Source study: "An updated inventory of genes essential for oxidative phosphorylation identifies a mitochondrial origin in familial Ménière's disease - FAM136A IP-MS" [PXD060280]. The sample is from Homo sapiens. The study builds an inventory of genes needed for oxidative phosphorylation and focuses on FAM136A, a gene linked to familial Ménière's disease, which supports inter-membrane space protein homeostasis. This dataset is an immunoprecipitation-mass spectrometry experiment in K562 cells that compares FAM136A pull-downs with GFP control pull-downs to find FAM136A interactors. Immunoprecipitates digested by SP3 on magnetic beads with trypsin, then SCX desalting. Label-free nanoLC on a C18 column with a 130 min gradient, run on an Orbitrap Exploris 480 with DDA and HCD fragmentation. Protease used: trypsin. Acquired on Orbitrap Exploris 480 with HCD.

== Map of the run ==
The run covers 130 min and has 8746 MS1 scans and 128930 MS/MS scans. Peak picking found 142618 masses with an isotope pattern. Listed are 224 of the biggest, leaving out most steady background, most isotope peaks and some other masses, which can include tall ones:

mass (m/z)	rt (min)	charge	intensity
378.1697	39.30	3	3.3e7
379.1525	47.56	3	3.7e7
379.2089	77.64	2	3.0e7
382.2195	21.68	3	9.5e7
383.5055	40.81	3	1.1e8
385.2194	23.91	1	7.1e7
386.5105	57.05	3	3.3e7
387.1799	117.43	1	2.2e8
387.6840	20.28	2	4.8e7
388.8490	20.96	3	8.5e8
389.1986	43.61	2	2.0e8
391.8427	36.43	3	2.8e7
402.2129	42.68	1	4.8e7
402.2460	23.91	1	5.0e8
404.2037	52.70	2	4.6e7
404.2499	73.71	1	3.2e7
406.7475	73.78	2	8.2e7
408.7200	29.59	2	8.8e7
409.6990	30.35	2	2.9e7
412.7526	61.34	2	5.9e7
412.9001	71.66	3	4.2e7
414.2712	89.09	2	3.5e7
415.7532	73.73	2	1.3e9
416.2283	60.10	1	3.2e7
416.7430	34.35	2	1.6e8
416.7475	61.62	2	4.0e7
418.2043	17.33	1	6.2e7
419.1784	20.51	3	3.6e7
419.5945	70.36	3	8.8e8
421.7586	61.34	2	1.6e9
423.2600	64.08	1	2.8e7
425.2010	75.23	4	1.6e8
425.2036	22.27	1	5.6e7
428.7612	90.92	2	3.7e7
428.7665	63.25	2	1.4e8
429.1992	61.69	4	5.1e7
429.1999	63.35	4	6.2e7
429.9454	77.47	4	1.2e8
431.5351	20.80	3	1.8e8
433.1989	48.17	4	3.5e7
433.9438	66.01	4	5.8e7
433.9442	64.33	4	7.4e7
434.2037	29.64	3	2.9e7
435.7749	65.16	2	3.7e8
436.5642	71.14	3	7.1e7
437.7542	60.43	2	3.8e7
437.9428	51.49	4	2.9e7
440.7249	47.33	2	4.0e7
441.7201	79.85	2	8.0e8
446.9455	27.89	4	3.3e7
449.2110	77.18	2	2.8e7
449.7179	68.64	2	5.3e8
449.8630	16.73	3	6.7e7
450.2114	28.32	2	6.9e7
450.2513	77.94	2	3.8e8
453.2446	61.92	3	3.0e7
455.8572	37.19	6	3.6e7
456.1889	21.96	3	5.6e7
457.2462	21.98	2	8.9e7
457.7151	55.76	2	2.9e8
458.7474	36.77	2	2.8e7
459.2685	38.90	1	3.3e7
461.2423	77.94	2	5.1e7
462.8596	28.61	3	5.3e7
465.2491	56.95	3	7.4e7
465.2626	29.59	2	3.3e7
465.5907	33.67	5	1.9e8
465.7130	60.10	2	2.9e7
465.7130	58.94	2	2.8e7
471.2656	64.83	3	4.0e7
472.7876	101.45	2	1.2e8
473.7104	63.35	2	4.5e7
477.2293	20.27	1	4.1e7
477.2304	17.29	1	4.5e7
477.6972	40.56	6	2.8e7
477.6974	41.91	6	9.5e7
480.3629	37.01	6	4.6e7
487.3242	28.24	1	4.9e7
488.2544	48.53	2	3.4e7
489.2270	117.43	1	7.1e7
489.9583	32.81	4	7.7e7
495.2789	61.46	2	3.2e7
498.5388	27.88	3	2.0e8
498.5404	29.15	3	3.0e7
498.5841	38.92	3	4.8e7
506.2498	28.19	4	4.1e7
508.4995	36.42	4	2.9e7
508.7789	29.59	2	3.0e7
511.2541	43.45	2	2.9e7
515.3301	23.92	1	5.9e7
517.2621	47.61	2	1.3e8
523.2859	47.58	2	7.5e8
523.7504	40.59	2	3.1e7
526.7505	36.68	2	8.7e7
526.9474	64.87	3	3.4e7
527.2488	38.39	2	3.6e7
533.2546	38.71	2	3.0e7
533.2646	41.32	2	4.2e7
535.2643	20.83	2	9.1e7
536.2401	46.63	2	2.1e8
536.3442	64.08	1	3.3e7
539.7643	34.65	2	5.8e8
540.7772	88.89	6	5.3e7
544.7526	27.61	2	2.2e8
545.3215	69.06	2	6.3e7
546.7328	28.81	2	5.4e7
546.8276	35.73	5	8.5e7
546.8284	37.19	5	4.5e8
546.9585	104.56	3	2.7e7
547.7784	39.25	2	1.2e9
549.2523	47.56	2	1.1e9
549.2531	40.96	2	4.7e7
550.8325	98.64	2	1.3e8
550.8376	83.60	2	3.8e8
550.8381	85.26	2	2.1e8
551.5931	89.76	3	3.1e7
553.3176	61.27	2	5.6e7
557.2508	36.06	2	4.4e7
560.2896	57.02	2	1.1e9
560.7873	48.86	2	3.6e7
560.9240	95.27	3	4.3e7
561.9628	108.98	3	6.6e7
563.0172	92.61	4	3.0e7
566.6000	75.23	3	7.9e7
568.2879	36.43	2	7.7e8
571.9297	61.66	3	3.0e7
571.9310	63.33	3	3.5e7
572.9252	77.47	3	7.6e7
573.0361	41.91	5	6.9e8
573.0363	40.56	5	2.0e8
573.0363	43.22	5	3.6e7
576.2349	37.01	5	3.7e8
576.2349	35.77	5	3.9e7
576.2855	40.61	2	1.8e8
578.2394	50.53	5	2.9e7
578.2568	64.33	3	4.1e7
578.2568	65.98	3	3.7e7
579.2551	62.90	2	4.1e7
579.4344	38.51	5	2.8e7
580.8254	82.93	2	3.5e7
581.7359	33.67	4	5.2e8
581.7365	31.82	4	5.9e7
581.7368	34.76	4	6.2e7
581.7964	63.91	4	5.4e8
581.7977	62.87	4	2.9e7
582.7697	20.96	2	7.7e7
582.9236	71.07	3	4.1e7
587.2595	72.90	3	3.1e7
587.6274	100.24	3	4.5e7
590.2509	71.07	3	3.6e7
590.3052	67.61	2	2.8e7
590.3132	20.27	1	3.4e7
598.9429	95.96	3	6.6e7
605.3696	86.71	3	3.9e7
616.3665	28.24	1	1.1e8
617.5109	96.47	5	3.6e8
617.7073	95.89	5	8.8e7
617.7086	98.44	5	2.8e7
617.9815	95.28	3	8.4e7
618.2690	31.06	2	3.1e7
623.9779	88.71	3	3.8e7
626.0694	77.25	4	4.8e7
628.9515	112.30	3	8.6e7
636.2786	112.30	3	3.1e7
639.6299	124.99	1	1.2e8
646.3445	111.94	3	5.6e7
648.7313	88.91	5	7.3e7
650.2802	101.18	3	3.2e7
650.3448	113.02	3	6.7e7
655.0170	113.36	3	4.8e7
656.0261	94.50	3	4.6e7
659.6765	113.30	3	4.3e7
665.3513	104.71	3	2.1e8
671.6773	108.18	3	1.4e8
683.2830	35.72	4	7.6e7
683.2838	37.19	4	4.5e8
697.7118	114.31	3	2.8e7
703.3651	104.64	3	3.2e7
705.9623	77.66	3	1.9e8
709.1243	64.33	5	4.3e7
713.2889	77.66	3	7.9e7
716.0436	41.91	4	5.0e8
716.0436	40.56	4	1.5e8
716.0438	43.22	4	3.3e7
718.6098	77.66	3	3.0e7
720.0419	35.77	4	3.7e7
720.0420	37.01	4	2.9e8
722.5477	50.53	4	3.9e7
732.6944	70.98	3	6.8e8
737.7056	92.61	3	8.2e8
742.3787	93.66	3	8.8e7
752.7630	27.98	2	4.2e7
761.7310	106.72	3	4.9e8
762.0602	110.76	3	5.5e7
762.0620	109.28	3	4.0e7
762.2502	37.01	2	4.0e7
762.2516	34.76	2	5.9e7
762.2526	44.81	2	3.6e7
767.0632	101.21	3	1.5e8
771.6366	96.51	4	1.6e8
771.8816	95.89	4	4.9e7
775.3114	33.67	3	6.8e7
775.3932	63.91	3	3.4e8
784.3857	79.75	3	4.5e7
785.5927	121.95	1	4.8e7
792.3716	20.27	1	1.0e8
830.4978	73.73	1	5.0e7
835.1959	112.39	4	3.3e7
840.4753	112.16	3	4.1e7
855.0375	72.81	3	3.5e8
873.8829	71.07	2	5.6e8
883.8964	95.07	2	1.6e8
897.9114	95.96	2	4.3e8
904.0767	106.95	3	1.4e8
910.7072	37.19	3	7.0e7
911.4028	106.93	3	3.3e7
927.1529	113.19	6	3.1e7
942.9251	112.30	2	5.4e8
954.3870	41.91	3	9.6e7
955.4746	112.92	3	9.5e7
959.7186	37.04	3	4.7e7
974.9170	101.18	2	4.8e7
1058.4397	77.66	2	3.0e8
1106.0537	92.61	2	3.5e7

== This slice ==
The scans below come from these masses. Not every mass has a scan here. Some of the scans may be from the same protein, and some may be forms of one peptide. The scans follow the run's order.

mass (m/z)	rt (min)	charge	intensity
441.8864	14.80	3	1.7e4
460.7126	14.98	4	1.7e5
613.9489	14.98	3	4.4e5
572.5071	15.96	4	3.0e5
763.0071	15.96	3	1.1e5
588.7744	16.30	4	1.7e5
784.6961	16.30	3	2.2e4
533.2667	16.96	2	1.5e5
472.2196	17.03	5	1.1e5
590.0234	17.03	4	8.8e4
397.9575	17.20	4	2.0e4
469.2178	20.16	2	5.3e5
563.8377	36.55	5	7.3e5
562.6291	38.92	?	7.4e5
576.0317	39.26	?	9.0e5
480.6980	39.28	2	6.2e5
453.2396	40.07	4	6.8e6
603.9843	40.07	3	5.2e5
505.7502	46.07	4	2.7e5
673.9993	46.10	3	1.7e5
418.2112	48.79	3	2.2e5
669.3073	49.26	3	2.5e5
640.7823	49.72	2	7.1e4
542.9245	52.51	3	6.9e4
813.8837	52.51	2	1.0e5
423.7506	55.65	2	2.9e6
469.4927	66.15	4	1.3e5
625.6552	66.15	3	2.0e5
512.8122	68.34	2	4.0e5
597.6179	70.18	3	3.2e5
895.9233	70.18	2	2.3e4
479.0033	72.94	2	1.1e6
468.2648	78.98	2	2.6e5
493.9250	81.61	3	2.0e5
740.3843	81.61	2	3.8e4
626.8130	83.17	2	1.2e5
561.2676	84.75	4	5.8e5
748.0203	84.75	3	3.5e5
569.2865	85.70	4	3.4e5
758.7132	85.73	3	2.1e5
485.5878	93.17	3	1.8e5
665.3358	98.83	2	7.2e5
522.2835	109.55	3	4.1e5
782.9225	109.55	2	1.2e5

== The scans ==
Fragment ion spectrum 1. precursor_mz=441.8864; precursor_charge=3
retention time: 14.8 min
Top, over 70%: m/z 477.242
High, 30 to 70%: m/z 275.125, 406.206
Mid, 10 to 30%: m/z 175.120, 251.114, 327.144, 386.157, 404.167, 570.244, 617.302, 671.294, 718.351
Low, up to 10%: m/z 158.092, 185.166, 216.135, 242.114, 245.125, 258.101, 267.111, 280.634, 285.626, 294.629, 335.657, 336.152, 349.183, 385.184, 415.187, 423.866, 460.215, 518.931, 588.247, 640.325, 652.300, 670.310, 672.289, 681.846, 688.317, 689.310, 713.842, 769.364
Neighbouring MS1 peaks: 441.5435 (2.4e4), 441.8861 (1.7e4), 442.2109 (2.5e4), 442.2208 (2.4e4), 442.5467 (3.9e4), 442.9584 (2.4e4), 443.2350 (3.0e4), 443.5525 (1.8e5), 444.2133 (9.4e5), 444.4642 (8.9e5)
Leading candidate: HHEPSTRAGSSR at M+2
Confidence: 0.99
From: Filaggrin (FLG, P20930)
Assigned peaks:
m/z 158.09: y1-NH3
m/z 175.12: y1
m/z 245.13: y2-NH3
m/z 251.11: b4++
m/z 267.11: internal-HE
m/z 275.13: b2
m/z 285.63: b5-H2O++
m/z 294.63: b5++
m/z 336.15: b6-H2O++
m/z 349.18: y3
m/z 386.16: b3-H2O
m/z 404.17: b3
m/z 406.21: y4
m/z 460.22: y5-NH3
m/z 477.24: y5
m/z 570.24: b5-H2O
m/z 588.25: b5
m/z 671.29: b6-H2O
m/z 689.31: b6

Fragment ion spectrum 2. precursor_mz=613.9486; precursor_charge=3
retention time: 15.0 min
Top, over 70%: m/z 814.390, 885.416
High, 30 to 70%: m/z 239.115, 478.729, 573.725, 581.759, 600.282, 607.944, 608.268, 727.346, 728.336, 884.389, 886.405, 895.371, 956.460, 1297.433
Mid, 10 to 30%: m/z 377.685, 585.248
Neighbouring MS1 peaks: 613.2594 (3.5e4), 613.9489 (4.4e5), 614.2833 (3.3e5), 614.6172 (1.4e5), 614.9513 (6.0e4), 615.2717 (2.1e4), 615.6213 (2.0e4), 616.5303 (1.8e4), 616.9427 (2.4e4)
Leading candidate: HTQTSSGGQAASSHEQAR
Confidence: 0.90
From: Filaggrin (FLG, P20930)
Assigned peaks:
m/z 239.12: b2
m/z 478.73: y9++
m/z 607.94: precursor-H2O+++
m/z 608.27: precursor-NH3+++
m/z 727.35: y6
m/z 728.34: y15-H2O++
m/z 814.39: y7
m/z 884.39: b9
m/z 885.42: y8
m/z 956.46: y9

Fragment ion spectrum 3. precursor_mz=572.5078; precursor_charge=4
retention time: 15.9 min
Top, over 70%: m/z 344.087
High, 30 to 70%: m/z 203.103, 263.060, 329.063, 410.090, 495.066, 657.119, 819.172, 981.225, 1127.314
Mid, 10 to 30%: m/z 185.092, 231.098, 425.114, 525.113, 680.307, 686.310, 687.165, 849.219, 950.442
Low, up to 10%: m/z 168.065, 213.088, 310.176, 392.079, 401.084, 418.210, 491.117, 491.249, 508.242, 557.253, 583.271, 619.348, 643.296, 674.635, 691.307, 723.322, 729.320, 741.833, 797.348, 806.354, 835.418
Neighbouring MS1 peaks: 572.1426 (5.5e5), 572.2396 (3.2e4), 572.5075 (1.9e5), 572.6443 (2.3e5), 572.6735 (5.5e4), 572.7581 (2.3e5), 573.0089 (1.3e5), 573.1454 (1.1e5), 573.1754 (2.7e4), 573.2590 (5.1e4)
Leading candidate: TEETSKETSESQDSEKENTK
Confidence: 0.99
From: Small ribosomal subunit protein mS31 (MRPS31, Q92665)
Assigned peaks:
m/z 203.10: a2
m/z 213.09: b2-H2O
m/z 231.10: b2
m/z 310.18: y5++
m/z 418.21: y7++
m/z 491.25: y4
m/z 583.27: y10++
m/z 619.35: y5
m/z 643.30: y17+++
m/z 686.31: y18+++
m/z 691.31: y12++
m/z 729.32: y19+++
m/z 741.83: y13++
m/z 797.35: y14-H2O++
m/z 806.35: y14++
m/z 835.42: y7
m/z 950.44: y8

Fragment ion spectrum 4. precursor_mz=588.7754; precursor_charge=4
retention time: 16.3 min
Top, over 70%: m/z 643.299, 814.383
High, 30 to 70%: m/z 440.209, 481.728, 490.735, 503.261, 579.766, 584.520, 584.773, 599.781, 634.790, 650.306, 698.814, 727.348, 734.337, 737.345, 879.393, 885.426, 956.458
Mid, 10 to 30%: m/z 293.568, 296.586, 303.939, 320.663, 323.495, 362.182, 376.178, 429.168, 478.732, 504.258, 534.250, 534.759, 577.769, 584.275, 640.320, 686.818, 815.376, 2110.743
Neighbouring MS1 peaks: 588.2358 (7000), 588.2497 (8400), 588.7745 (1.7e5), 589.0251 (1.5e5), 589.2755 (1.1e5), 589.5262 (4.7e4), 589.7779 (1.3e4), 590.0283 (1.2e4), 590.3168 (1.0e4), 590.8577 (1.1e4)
Compared with scan 2, this peptide measures about 512.25 Da heavier. Recurring here: scan 2's y6, y7, y8, y9 and y9++.
Leading candidate: (pyro)-QSGTRHTQTSSGGQAASSHEQAR
Confidence: 0.99
From: Filaggrin (FLG, P20930)
Assigned peaks:
m/z 320.66: y5++
m/z 362.18: y10+++
m/z 376.18: b7++
m/z 440.21: b8++
m/z 478.73: y9++
m/z 481.73: b9-H2O++
m/z 490.74: b9++
m/z 503.26: y4
m/z 534.25: b10++
m/z 577.77: b11++
m/z 584.28: precursor-H2O++++
m/z 584.52: precursor-NH3++++
m/z 584.77: precursor-NH3++++ isotope
m/z 599.78: y12++
m/z 634.79: b13++
m/z 640.32: y5
m/z 643.30: y13++
m/z 650.31: b6
m/z 686.82: y14++
m/z 698.81: b14++
m/z 727.35: y6
m/z 734.34: b15++
m/z 737.35: y15++
m/z 814.38: y7
m/z 879.39: b8
m/z 885.43: y8
m/z 956.46: y9

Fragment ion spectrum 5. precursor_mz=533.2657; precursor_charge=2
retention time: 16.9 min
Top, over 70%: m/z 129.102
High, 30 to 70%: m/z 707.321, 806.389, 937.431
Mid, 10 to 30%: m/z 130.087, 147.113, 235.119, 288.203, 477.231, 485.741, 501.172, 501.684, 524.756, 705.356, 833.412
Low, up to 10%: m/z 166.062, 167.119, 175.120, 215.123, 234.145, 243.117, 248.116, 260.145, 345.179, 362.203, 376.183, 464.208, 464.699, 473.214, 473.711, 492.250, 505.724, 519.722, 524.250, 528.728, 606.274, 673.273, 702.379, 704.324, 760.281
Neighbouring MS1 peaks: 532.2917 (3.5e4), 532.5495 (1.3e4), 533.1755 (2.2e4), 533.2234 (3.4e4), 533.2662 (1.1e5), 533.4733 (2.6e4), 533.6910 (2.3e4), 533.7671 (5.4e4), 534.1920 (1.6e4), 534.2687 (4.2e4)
Leading candidate: KMVTEDQSK
Confidence: 0.99
From: Large ribosomal subunit protein mL39 (MRPL39, Q9NYK5)
Assigned peaks:
m/z 129.10: y1-H2O
m/z 130.09: y1-NH3
m/z 147.11: y1
m/z 234.15: y2
m/z 243.12: b2-NH3
m/z 260.15: b2
m/z 345.18: y3-NH3
m/z 362.20: y3
m/z 477.23: y4
m/z 524.76: precursor-NH3++
m/z 606.27: y5
m/z 704.32: b6
m/z 707.32: y6
m/z 806.39: y7
m/z 937.43: y8

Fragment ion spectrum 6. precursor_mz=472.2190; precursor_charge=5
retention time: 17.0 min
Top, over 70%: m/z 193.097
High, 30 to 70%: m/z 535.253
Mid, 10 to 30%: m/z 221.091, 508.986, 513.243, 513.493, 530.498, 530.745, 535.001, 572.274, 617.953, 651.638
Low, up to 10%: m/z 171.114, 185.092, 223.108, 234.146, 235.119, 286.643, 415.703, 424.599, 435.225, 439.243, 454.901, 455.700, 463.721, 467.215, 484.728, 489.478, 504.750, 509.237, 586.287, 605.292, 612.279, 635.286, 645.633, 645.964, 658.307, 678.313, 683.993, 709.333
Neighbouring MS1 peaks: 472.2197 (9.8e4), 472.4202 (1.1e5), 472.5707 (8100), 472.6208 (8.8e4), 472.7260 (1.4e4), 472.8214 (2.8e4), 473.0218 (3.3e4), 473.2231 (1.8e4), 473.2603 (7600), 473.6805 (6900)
Leading candidate: GYSPTHREEEYGKNHHNSSK
Confidence: 0.99
From: Filaggrin (FLG, P20930)
Assigned peaks:
m/z 185.09: internal-SP
m/z 193.10: a2
m/z 221.09: b2
m/z 234.15: y2
m/z 286.64: y5++
m/z 435.23: y4
m/z 504.75: y9++
m/z 572.27: y5
m/z 586.29: y10++
m/z 617.95: y15+++
m/z 651.64: y16+++
m/z 683.99: y17+++
m/z 709.33: y6

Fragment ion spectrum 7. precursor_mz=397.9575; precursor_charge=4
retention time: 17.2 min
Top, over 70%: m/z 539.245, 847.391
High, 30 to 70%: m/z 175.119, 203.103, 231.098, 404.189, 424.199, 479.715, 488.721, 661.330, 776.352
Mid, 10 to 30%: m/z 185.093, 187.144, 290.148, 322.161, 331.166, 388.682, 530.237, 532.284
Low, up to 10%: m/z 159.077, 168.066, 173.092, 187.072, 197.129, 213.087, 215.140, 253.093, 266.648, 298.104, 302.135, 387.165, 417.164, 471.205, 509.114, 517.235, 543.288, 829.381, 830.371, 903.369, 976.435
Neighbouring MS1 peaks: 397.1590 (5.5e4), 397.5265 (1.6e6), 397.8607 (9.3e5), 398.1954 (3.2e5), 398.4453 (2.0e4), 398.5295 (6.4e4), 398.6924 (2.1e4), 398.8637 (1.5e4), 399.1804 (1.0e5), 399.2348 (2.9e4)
Leading candidate: LGARITEADEKNDR at M+1
Confidence: 0.99
From: Large ribosomal subunit protein mL46 (MRPL46, Q9H2W6)
Assigned peaks:
m/z 159.08: internal-AD-CO
m/z 175.12: y1
m/z 187.07: internal-AD
m/z 187.14: internal-IT-CO
m/z 197.13: internal-IT-H2O
m/z 203.10: internal-TE-CO
m/z 213.09: internal-TE-H2O
m/z 215.14: internal-IT
m/z 231.10: internal-TE
m/z 266.65: y4++
m/z 290.15: y2
m/z 302.14: internal-TEA
m/z 322.16: y5-H2O++
m/z 331.17: y5++
m/z 387.17: y3-NH3
m/z 388.68: y6++
m/z 404.19: y3
m/z 417.16: internal-TEAD
m/z 424.20: y7++
m/z 479.72: y8-H2O++
m/z 488.72: y8++
m/z 530.24: y9-H2O++
m/z 532.28: y4
m/z 539.25: y9++
m/z 661.33: y5
m/z 776.35: y6
m/z 829.38: y7-H2O
m/z 830.37: y7-NH3
m/z 847.39: y7
m/z 976.44: y8

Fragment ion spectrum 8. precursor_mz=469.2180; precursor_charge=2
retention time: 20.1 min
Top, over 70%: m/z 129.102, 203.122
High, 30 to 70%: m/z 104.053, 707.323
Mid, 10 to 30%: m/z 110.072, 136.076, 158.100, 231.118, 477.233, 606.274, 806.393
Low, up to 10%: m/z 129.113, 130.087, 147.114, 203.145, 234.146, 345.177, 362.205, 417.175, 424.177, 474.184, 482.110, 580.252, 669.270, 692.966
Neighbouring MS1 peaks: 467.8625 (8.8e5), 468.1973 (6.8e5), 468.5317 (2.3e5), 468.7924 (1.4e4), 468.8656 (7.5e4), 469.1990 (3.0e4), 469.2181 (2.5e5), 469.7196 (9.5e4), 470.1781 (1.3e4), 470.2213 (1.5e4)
Relative to scan 5, the neutral mass is about 128.10 Da lighter. The peaks in common include that scan's y1, y2, y3, y4, y5, y6 and y7.
Leading candidate: MVTEDQSK
Confidence: 0.99
From: Large ribosomal subunit protein mL39 (MRPL39, Q9NYK5)
Assigned peaks:
m/z 104.05: Imm-M
m/z 129.10: y1-H2O
m/z 130.09: y1-NH3
m/z 147.11: y1
m/z 203.12: a2
m/z 231.12: b2
m/z 234.15: y2
m/z 345.18: y3-NH3
m/z 362.21: y3
m/z 474.18: internal-TEDQ
m/z 477.23: y4
m/z 606.27: y5
m/z 707.32: y6
m/z 806.39: y7

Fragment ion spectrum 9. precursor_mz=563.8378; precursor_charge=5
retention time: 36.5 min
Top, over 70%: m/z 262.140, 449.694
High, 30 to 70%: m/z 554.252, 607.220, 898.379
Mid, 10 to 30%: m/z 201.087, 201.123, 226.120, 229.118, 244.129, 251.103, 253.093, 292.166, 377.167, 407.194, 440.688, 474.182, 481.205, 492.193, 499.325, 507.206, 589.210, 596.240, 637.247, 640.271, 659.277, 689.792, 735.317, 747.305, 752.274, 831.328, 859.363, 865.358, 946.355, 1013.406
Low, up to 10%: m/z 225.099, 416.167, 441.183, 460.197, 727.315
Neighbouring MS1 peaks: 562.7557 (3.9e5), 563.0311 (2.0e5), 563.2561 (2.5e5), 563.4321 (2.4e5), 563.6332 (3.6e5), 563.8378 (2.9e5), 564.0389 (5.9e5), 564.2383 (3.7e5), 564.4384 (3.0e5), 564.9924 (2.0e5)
Leading candidate: no confident match

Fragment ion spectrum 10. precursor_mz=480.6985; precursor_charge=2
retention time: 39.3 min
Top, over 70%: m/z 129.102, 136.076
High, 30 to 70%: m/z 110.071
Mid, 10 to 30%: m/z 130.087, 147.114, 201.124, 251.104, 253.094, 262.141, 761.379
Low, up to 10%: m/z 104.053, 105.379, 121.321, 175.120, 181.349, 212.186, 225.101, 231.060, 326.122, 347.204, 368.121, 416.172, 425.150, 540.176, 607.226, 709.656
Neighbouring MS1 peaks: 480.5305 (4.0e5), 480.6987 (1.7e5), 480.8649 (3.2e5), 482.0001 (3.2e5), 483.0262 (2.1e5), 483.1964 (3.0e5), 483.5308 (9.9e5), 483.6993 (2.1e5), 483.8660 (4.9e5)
Leading candidate: no confident match

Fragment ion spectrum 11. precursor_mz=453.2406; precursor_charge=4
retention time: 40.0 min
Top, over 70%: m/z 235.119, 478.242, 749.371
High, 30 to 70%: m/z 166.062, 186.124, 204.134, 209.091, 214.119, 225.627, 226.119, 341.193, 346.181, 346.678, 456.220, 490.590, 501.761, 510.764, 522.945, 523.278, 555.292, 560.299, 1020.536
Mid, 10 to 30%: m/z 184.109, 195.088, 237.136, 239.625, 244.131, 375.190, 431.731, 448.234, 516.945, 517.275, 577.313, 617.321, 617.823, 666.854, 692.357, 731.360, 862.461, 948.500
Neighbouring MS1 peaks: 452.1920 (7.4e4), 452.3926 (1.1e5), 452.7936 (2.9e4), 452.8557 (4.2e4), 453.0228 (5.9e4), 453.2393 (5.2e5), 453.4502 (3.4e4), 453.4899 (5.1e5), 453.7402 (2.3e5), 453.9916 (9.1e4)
Leading candidate: DKPHVNVGTIGHVDHGK
Confidence: 0.99
From: Elongation factor Tu, mitochondrial (TUFM, P49411)
Assigned peaks:
m/z 186.12: y2-H2O
m/z 195.09: internal-GH
m/z 204.13: y2
m/z 214.12: internal-VN
m/z 226.12: b2-H2O
m/z 235.12: internal-PH
m/z 237.14: internal-HV
m/z 239.63: b4++
m/z 244.13: b2
m/z 341.19: y3
m/z 346.18: b6++
m/z 346.68: y6++
m/z 375.19: y7++
m/z 431.73: y8++
m/z 448.23: internal-PHVN
m/z 456.22: y4
m/z 478.24: b4
m/z 490.59: b14+++
m/z 501.76: y10-H2O++
m/z 510.76: y10++
m/z 522.95: y15+++
m/z 523.28: y15+++ isotope
m/z 555.29: y5
m/z 560.30: y11++
m/z 577.31: b5
m/z 617.32: y12++
m/z 617.82: y12++ isotope
m/z 666.85: y13++
m/z 692.36: y6
m/z 731.36: y7-H2O
m/z 749.37: y7
m/z 862.46: y8
m/z 948.50: b9
m/z 1020.54: y10

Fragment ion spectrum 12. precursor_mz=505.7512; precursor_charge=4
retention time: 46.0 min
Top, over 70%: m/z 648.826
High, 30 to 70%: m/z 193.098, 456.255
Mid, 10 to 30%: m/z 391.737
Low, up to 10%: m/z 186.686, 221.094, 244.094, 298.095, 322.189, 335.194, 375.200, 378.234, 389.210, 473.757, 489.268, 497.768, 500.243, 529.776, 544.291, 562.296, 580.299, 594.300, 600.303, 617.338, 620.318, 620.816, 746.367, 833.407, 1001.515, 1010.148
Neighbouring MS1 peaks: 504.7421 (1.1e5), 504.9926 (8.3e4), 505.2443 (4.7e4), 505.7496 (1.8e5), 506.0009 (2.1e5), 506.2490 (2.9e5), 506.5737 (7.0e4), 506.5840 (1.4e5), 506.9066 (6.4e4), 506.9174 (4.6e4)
Leading candidate: RRGDALIEM(ox)ESEQDVQK
Confidence: 0.99
From: G-rich sequence factor 1 (GRSF1, Q12849)
Assigned peaks:
m/z 244.09: internal-GDA
m/z 335.19: b6++
m/z 391.74: b7++
m/z 456.26: b8++
m/z 489.27: y4
m/z 529.78: b9++
m/z 594.30: b10++
m/z 600.30: y5-NH3
m/z 617.34: y5
m/z 746.37: y6
m/z 833.41: y7

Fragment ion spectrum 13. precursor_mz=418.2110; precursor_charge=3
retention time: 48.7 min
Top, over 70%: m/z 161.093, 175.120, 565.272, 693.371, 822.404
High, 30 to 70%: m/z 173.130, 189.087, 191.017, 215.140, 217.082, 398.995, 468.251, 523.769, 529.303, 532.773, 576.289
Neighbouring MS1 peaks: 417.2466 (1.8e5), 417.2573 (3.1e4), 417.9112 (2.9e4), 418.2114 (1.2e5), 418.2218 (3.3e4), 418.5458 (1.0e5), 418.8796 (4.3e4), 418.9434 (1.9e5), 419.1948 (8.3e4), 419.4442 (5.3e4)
Leading candidate: TSIEEKM(ox)TAAR
Confidence: 0.99
From: E3 ubiquitin-protein ligase RNF216 (RNF216, Q9NWF9)
Assigned peaks:
m/z 161.09: a2
m/z 175.12: y1
m/z 189.09: b2
m/z 523.77: y9-H2O++
m/z 532.77: y9++
m/z 565.27: y5
m/z 576.29: y10++
m/z 693.37: y6
m/z 822.40: y7

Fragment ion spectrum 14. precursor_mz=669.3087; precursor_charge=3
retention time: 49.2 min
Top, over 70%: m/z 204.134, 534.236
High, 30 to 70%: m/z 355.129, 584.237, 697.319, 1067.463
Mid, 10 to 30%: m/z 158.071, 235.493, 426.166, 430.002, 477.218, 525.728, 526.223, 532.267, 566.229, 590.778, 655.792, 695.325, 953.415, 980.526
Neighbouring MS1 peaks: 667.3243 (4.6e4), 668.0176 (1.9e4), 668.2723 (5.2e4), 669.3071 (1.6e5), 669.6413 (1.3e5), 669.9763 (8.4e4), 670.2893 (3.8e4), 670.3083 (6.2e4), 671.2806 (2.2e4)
Leading candidate: TGVHHYSGNNIELGTAC(triox)GK
Confidence: 0.90
From: Large ribosomal subunit protein eL30 (RPL30, P62888)
Assigned peaks:
m/z 204.13: y2
m/z 355.13: y3
m/z 426.17: y4
m/z 477.22: b9++
m/z 525.73: b10-NH3++
m/z 532.27: b5
m/z 534.24: b10++
m/z 566.23: y6-H2O
m/z 584.24: y6
m/z 590.78: b11++
m/z 695.33: b6
m/z 697.32: y7
m/z 953.42: b9
m/z 1067.46: b10

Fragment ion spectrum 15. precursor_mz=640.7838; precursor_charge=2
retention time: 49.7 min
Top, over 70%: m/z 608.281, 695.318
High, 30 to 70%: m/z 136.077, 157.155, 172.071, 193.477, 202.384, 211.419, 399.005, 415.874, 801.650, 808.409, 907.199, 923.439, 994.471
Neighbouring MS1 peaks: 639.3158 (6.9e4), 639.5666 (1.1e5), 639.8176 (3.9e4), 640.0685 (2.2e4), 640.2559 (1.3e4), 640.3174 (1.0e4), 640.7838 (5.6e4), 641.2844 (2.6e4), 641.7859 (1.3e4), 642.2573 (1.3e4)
Leading candidate: NGDADLSGMTGSR
Confidence: 0.99
From: Serpin B3 (SERPINB3, P29508)
Assigned peaks:
m/z 172.07: b2
m/z 608.28: y6
m/z 695.32: y7
m/z 808.41: y8
m/z 923.44: y9
m/z 994.47: y10

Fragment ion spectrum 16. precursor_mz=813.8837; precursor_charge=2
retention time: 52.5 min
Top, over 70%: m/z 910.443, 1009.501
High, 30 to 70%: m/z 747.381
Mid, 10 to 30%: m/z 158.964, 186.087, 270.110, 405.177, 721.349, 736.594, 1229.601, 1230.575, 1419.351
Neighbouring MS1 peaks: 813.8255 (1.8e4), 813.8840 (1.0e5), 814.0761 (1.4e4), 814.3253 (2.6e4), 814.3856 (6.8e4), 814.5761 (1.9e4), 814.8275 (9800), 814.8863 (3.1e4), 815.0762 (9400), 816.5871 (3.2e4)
Leading candidate: ANPDGYVYTQTQNR
Confidence: 0.90
From: Carboxypeptidase A4 (CPA4, Q9UI42)
Assigned peaks:
m/z 186.09: b2
m/z 270.11: internal-PDG
m/z 721.35: y12++
m/z 747.38: y6
m/z 910.44: y7
m/z 1009.50: y8
m/z 1229.60: y10

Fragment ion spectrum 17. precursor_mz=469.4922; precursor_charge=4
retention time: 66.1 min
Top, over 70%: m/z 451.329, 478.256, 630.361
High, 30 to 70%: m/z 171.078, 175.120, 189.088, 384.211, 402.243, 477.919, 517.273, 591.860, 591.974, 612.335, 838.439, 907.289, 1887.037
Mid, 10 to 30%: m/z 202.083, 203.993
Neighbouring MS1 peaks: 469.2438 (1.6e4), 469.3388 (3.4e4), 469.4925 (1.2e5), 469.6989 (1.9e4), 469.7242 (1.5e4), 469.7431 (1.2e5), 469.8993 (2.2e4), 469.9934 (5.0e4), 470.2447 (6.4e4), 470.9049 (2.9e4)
Leading candidate: TDAGVHALSNAAHLDVQR
Confidence: 0.99
From: tRNA pseudouridine synthase-like 1 (PUSL1, Q8N0Z8)
Assigned peaks:
m/z 175.12: y1
m/z 189.09: a2
m/z 202.08: internal-SN
m/z 384.21: y6++
m/z 402.24: y3
m/z 477.92: y13+++
m/z 478.26: y13+++ isotope
m/z 517.27: y4
m/z 591.97: y17+++
m/z 612.34: y11++
m/z 630.36: y5
m/z 838.44: y7

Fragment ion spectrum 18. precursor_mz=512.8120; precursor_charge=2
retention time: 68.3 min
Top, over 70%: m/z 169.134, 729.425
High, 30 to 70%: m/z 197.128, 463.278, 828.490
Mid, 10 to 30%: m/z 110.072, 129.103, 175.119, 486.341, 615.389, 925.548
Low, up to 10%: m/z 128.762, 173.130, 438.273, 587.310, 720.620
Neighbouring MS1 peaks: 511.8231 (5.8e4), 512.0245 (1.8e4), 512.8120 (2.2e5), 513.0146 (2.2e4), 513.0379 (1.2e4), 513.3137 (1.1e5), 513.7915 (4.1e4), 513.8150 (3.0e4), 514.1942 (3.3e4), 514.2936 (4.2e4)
Leading candidate: VPVNEVVIR
Confidence: 0.99
From: Pentatricopeptide repeat-containing protein 1, mitochondrial (PTCD1, O75127)
Assigned peaks:
m/z 169.13: a2
m/z 175.12: y1
m/z 197.13: b2
m/z 463.28: y8++
m/z 486.34: y4
m/z 615.39: y5
m/z 729.43: y6
m/z 828.49: y7
m/z 925.55: y8

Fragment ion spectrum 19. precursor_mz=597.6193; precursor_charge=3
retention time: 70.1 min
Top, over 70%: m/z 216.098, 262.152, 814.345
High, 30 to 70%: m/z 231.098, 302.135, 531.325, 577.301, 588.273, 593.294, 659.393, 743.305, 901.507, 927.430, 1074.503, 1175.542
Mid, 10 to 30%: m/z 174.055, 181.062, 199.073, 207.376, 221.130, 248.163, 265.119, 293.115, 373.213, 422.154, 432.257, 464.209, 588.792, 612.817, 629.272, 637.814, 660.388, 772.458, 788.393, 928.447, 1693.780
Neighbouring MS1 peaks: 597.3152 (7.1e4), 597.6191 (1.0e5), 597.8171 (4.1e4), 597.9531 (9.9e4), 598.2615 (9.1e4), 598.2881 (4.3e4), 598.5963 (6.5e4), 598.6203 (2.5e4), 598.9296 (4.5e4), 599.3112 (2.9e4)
Leading candidate: SQTEAVTFLANHDDSR
Confidence: 0.99
From: Polymerase delta-interacting protein 2 (POLDIP2, Q9Y2S7)
Assigned peaks:
m/z 199.07: b2-NH3
m/z 216.10: b2
m/z 231.10: internal-TE
m/z 262.15: y2
m/z 302.14: internal-TEA
m/z 464.21: y8++
m/z 588.27: y10++
m/z 629.27: y5
m/z 637.81: y11++
m/z 743.31: y6
m/z 814.35: y7
m/z 927.43: y8
m/z 1074.50: y9
m/z 1175.54: y10

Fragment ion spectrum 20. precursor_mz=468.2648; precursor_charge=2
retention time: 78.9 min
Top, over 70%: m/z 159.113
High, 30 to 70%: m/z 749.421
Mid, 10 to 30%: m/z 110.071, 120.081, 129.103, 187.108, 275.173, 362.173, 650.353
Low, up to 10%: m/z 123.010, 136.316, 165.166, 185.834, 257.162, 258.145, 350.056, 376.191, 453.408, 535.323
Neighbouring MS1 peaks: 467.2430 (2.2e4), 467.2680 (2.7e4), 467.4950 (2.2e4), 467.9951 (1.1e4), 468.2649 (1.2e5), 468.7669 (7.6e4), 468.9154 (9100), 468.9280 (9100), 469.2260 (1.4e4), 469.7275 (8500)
Leading candidate: SVVDFIQK
Confidence: 0.99
From: Carboxypeptidase A4 (CPA4, Q9UI42)
Assigned peaks:
m/z 120.08: Imm-F
m/z 129.10: y1-H2O
m/z 159.11: a2
m/z 187.11: b2
m/z 257.16: y2-H2O
m/z 258.15: y2-NH3
m/z 275.17: y2
m/z 362.17: internal-VDF
m/z 535.32: y4
m/z 650.35: y5
m/z 749.42: y6

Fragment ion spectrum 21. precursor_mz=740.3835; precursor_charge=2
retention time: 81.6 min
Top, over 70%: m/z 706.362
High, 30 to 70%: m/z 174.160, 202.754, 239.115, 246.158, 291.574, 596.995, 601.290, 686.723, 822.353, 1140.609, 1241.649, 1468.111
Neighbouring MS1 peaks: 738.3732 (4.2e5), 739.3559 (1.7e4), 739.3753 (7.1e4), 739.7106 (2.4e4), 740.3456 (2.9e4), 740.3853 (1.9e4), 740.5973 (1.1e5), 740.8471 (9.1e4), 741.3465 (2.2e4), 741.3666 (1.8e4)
Leading candidate: THTYYQVLIDAR
Confidence: 0.90
From: Polymerase delta-interacting protein 2 (POLDIP2, Q9Y2S7)
Assigned peaks:
m/z 239.12: b2
m/z 246.16: y2
m/z 1140.61: y9
m/z 1241.65: y10

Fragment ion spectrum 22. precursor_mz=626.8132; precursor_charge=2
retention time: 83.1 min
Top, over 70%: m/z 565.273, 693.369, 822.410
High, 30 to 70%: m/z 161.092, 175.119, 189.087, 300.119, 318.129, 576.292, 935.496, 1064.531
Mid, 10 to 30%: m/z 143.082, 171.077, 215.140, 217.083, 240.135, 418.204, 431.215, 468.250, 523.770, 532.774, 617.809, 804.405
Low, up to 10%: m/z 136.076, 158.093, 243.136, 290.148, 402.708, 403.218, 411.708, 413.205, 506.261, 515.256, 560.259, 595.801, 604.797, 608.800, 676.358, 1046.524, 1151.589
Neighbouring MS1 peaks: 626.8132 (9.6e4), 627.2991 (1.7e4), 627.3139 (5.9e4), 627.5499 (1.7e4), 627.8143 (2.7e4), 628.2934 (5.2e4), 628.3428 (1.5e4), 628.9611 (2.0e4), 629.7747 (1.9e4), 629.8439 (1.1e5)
Leading candidate: TSEIEKM(ox)TAAR
Confidence: 0.75
Could also be: something else [0.25]
Assigned peaks:
m/z 143.08: internal-AA
m/z 158.09: y1-NH3
m/z 161.09: a2
m/z 171.08: b2-H2O
m/z 175.12: y1
m/z 189.09: b2
m/z 217.08: internal-SE
m/z 300.12: b3-H2O
m/z 318.13: b3
m/z 402.71: y7-H2O++
m/z 403.22: a4
m/z 411.71: y7++
m/z 413.21: b4-H2O
m/z 418.20: b7++
m/z 431.22: b4
m/z 468.25: y8++
m/z 523.77: y9-H2O++
m/z 532.77: y9++
m/z 560.26: b5
m/z 565.27: y5
m/z 576.29: y10++
m/z 617.81: precursor-H2O++
m/z 676.36: y6-NH3
m/z 693.37: y6
m/z 804.41: y7-H2O
m/z 822.41: y7
m/z 935.50: y8
m/z 1046.52: y9-H2O
m/z 1064.53: y9
m/z 1151.59: y10

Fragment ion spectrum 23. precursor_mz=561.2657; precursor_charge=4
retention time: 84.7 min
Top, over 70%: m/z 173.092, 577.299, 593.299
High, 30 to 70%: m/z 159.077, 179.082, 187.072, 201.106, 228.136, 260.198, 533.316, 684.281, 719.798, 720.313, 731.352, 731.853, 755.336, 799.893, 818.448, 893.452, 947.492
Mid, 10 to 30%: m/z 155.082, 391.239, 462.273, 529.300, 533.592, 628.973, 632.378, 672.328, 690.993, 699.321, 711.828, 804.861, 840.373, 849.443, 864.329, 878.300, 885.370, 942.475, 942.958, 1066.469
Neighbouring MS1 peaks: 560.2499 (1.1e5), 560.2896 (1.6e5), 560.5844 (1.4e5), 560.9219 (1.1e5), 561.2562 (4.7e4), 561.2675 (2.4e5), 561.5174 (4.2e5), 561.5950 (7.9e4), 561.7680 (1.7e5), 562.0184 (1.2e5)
Leading candidate: ATGEADVHFETHEDAVAAMLK
Confidence: 0.99
From: G-rich sequence factor 1 (GRSF1, Q12849)
Assigned peaks:
m/z 155.08: b2-H2O
m/z 159.08: internal-TG
m/z 173.09: b2
m/z 187.07: internal-GE
m/z 260.20: y2
m/z 391.24: y3
m/z 462.27: y4
m/z 533.32: y5
m/z 533.59: y14+++
m/z 593.30: y11++
m/z 632.38: y6
m/z 699.32: b20+++
m/z 731.35: y13++
m/z 731.85: y13++ isotope
m/z 799.89: y14++
m/z 818.45: y8
m/z 947.49: y9

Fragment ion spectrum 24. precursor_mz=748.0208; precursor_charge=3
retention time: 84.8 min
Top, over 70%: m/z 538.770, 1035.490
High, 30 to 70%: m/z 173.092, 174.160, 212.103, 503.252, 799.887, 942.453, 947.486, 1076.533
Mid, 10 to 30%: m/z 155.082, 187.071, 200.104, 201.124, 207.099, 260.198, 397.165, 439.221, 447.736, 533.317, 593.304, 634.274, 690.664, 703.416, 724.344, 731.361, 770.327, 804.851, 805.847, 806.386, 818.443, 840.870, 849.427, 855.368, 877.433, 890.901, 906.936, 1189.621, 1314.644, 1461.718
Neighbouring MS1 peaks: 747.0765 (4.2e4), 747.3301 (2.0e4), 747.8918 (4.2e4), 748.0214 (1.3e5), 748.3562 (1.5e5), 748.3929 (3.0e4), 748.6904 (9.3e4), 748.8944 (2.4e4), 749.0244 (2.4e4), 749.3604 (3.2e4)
The same neutral mass as scan 23, in a different charge state and at about the same time. Recurring here: scan 23's b2, y2, y5, y8, y9, y11++, y13++ and y14++.
Leading candidate: ATGEADVHFETHEDAVAAMLK
Confidence: 0.99
From: G-rich sequence factor 1 (GRSF1, Q12849)
Assigned peaks:
m/z 155.08: b2-H2O
m/z 173.09: b2
m/z 187.07: internal-GE
m/z 212.10: b3-H2O
m/z 260.20: y2
m/z 533.32: y5
m/z 593.30: y11++
m/z 690.66: y19+++
m/z 703.42: y7
m/z 724.34: y20+++
m/z 731.36: y13++
m/z 770.33: b14++
m/z 799.89: y14++
m/z 805.85: b15++
m/z 818.44: y8
m/z 849.43: y15++
m/z 855.37: b16++
m/z 890.90: b17++
m/z 906.94: y16++
m/z 942.45: y17++
m/z 947.49: y9
m/z 1035.49: y19++
m/z 1314.64: y12
m/z 1461.72: y13

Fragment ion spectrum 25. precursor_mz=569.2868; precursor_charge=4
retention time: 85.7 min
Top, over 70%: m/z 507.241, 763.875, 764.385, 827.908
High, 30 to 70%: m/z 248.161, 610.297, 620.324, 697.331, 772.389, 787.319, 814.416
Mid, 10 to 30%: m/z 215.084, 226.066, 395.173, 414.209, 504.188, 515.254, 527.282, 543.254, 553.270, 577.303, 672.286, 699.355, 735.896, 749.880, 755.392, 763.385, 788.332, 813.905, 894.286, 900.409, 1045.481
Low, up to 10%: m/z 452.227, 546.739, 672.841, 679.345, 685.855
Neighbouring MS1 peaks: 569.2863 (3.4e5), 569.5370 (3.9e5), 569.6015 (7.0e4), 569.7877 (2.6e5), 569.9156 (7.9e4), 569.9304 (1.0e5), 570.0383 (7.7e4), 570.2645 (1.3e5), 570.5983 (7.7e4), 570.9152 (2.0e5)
Leading candidate: RQEEEDLLRVEEQLGSDTK
Confidence: 0.99
From: Isoform 4 of Inhibitor of nuclear factor kappa-B kinase-interacting protein (IKBIP, Q70UQ0-4)
Assigned peaks:
m/z 248.16: y2
m/z 414.21: b3
m/z 507.24: y5
m/z 515.25: a4
m/z 543.25: b4
m/z 553.27: y10++
m/z 620.32: y6
m/z 672.29: b5
m/z 679.35: y12-NH3++
m/z 699.36: b11++
m/z 735.90: y13-NH3++
m/z 763.88: b12++
m/z 787.32: b6
m/z 827.91: b13++
m/z 900.41: b7

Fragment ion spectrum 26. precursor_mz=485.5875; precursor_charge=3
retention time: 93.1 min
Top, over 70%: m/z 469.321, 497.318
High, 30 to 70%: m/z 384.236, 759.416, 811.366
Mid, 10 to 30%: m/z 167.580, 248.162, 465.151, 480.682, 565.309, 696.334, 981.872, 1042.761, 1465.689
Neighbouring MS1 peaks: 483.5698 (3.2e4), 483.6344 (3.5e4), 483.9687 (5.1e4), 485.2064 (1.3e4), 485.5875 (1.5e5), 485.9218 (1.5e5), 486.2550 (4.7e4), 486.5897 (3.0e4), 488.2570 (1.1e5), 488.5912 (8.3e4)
Leading candidate: RLNIFDMM(ox)AVTK
Confidence: 0.80
Could also be: RLNIFDM(ox)MAVTK [0.15]
Positional isomers that this scan does not fully resolve.
From: Small ribosomal subunit protein mS31 (MRPS31, Q92665)
Assigned peaks, taking the likeliest candidate:
m/z 248.16: y2
m/z 384.24: b3
m/z 465.15: internal-DMM(ox)A
m/z 497.32: b4
m/z 565.31: y5
m/z 696.33: y6
m/z 759.42: b6
m/z 811.37: y7

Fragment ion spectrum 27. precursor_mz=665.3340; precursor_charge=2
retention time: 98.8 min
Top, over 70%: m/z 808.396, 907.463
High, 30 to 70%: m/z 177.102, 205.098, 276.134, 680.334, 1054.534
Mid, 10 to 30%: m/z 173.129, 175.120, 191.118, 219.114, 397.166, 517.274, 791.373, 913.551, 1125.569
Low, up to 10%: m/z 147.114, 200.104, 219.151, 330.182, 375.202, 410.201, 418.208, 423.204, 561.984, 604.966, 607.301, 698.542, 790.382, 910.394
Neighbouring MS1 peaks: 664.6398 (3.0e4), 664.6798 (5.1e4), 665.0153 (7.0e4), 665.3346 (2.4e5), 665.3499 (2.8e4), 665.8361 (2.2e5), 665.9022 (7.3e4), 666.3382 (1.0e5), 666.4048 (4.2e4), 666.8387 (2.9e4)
Leading candidate: GFAFVQYVNER
Confidence: 0.99
From: Heterogeneous nuclear ribonucleoproteins C1/C2 (HNRNPC, P07910)
Assigned peaks:
m/z 175.12: y1
m/z 177.10: a2
m/z 191.12: internal-FA-CO
m/z 205.10: b2
m/z 219.11: internal-FA
m/z 276.13: b3
m/z 375.20: internal-FVQ
m/z 418.21: y3
m/z 423.20: b4
m/z 517.27: y4
m/z 680.33: y5
m/z 790.38: y6-H2O
m/z 791.37: y6-NH3
m/z 808.40: y6
m/z 907.46: y7
m/z 1054.53: y8
m/z 1125.57: y9

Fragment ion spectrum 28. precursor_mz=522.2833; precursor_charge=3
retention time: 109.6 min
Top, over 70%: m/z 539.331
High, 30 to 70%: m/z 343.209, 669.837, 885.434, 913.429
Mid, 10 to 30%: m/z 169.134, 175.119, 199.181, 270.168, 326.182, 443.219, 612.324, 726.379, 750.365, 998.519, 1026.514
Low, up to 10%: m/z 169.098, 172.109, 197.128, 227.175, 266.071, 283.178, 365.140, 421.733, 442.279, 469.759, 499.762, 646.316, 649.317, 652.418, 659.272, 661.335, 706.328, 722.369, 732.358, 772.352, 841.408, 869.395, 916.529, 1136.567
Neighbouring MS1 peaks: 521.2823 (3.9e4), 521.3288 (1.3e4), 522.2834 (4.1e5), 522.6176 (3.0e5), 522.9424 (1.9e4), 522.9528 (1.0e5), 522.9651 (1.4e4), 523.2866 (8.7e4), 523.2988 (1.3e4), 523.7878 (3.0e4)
Leading candidate: LLDAVDTYIPVPAR, carrying a sodium ion in place of a proton (+21.982 Da) at an undetermined site
Confidence: 0.90
From: Elongation factor Tu, mitochondrial (TUFM, P49411)
Assigned peaks:
m/z 169.10: internal-PA
m/z 169.13: internal-PV-CO
m/z 172.11: y3++
m/z 175.12: y1
m/z 197.13: internal-PV
m/z 199.18: a2
m/z 227.18: b2
m/z 270.17: y5++
m/z 326.18: y3-NH3
m/z 343.21: y3
m/z 442.28: y4
m/z 539.33: y5
m/z 612.32: y11++
m/z 649.32: b6
m/z 652.42: y6
m/z 669.84: y12++
m/z 722.37: a7
m/z 726.38: y13++
m/z 732.36: b7-H2O
m/z 750.37: b7
m/z 885.43: a8
m/z 913.43: b8
m/z 916.53: y8
m/z 998.52: a9
m/z 1026.51: b9

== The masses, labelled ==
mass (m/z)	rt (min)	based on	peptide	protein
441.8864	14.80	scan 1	HHEPSTRAGSSR at M+2	FLG
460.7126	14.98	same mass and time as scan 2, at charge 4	HTQTSSGGQAASSHEQAR	FLG
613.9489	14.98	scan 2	HTQTSSGGQAASSHEQAR	FLG
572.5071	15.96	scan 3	TEETSKETSESQDSEKENTK	MRPS31
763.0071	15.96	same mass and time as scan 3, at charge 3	TEETSKETSESQDSEKENTK	MRPS31
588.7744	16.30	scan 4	(pyro)-QSGTRHTQTSSGGQAASSHEQAR	FLG
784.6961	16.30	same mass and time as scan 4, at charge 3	(pyro)-QSGTRHTQTSSGGQAASSHEQAR	FLG
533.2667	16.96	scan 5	KMVTEDQSK	MRPL39
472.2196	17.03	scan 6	GYSPTHREEEYGKNHHNSSK	FLG
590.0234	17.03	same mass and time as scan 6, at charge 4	GYSPTHREEEYGKNHHNSSK	FLG
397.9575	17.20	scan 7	LGARITEADEKNDR at M+1	MRPL46
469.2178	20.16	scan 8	MVTEDQSK	MRPL39
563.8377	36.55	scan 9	unassigned	-
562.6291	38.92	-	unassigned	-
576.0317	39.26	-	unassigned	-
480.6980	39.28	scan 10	unassigned	-
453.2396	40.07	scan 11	DKPHVNVGTIGHVDHGK	TUFM
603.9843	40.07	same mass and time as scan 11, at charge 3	DKPHVNVGTIGHVDHGK	TUFM
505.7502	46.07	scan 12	RRGDALIEM(ox)ESEQDVQK	GRSF1
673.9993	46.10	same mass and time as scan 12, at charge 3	RRGDALIEM(ox)ESEQDVQK	GRSF1
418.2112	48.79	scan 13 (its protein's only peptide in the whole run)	TSIEEKM(ox)TAAR	RNF216 (rests on one peptide)
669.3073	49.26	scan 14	TGVHHYSGNNIELGTAC(triox)GK	RPL30
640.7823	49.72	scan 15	NGDADLSGMTGSR	SERPINB3
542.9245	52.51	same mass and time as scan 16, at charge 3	ANPDGYVYTQTQNR	CPA4
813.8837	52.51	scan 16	ANPDGYVYTQTQNR	CPA4
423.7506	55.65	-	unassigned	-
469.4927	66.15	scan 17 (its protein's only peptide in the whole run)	TDAGVHALSNAAHLDVQR	PUSL1 (rests on one peptide)
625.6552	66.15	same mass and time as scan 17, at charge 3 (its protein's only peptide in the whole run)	TDAGVHALSNAAHLDVQR	PUSL1 (rests on one peptide)
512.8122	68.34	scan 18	VPVNEVVIR	PTCD1
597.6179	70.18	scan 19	SQTEAVTFLANHDDSR	POLDIP2
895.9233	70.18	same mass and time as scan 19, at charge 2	SQTEAVTFLANHDDSR	POLDIP2
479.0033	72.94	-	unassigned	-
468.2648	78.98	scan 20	SVVDFIQK	CPA4
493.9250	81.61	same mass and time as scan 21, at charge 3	THTYYQVLIDAR	POLDIP2
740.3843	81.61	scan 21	THTYYQVLIDAR	POLDIP2
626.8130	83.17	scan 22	TSEIEKM(ox)TAAR (uncertain)	-
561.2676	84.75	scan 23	ATGEADVHFETHEDAVAAMLK	GRSF1
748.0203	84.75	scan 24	ATGEADVHFETHEDAVAAMLK	GRSF1
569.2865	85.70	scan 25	RQEEEDLLRVEEQLGSDTK	IKBIP
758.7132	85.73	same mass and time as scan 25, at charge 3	RQEEEDLLRVEEQLGSDTK	IKBIP
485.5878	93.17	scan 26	RLNIFDMM(ox)AVTK (site uncertain)	MRPS31
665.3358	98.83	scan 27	GFAFVQYVNER	HNRNPC
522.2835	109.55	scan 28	LLDAVDTYIPVPAR, carrying a sodium ion in place of a proton (+21.982 Da) at an undetermined site	TUFM
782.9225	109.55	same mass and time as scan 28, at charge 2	LLDAVDTYIPVPAR plus a sodium ion in place of a proton (+21.982 Da), site not determined	TUFM

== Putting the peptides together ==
- Scans 1, 2, 4 and 6: 4 peptides of Filaggrin (FLG, P20930). These scans cover residues 163-182, 1561-1572 and 2625-2647 of its 4061 residues.
- Scans 3 and 26: 2 peptides of Small ribosomal subunit protein mS31 (MRPS31, Q92665). These scans cover residues 77-96 and 255-266 of its 395 residues.
- Scans 5 and 8: 2 peptides of Large ribosomal subunit protein mL39 (MRPL39, Q9NYK5). These scans cover residues 322-330 of its 338 residues.
- Scans 11 and 28: 2 peptides of Elongation factor Tu, mitochondrial (TUFM, P49411). These scans cover residues 57-73 and 242-255 of its 455 residues.
- Scans 12, 23 and 24: 2 peptides of G-rich sequence factor 1 (GRSF1, Q12849). These scans cover residues 192-208 and 439-459 of its 480 residues.
- Scans 16 and 20: 2 peptides of Carboxypeptidase A4 (CPA4, Q9UI42). These scans cover residues 223-236 and 290-297 of its 421 residues.
- Scans 19 and 21: 2 peptides of Polymerase delta-interacting protein 2 (POLDIP2, Q9Y2S7). These scans cover residues 130-141 and 150-165 of its 368 residues.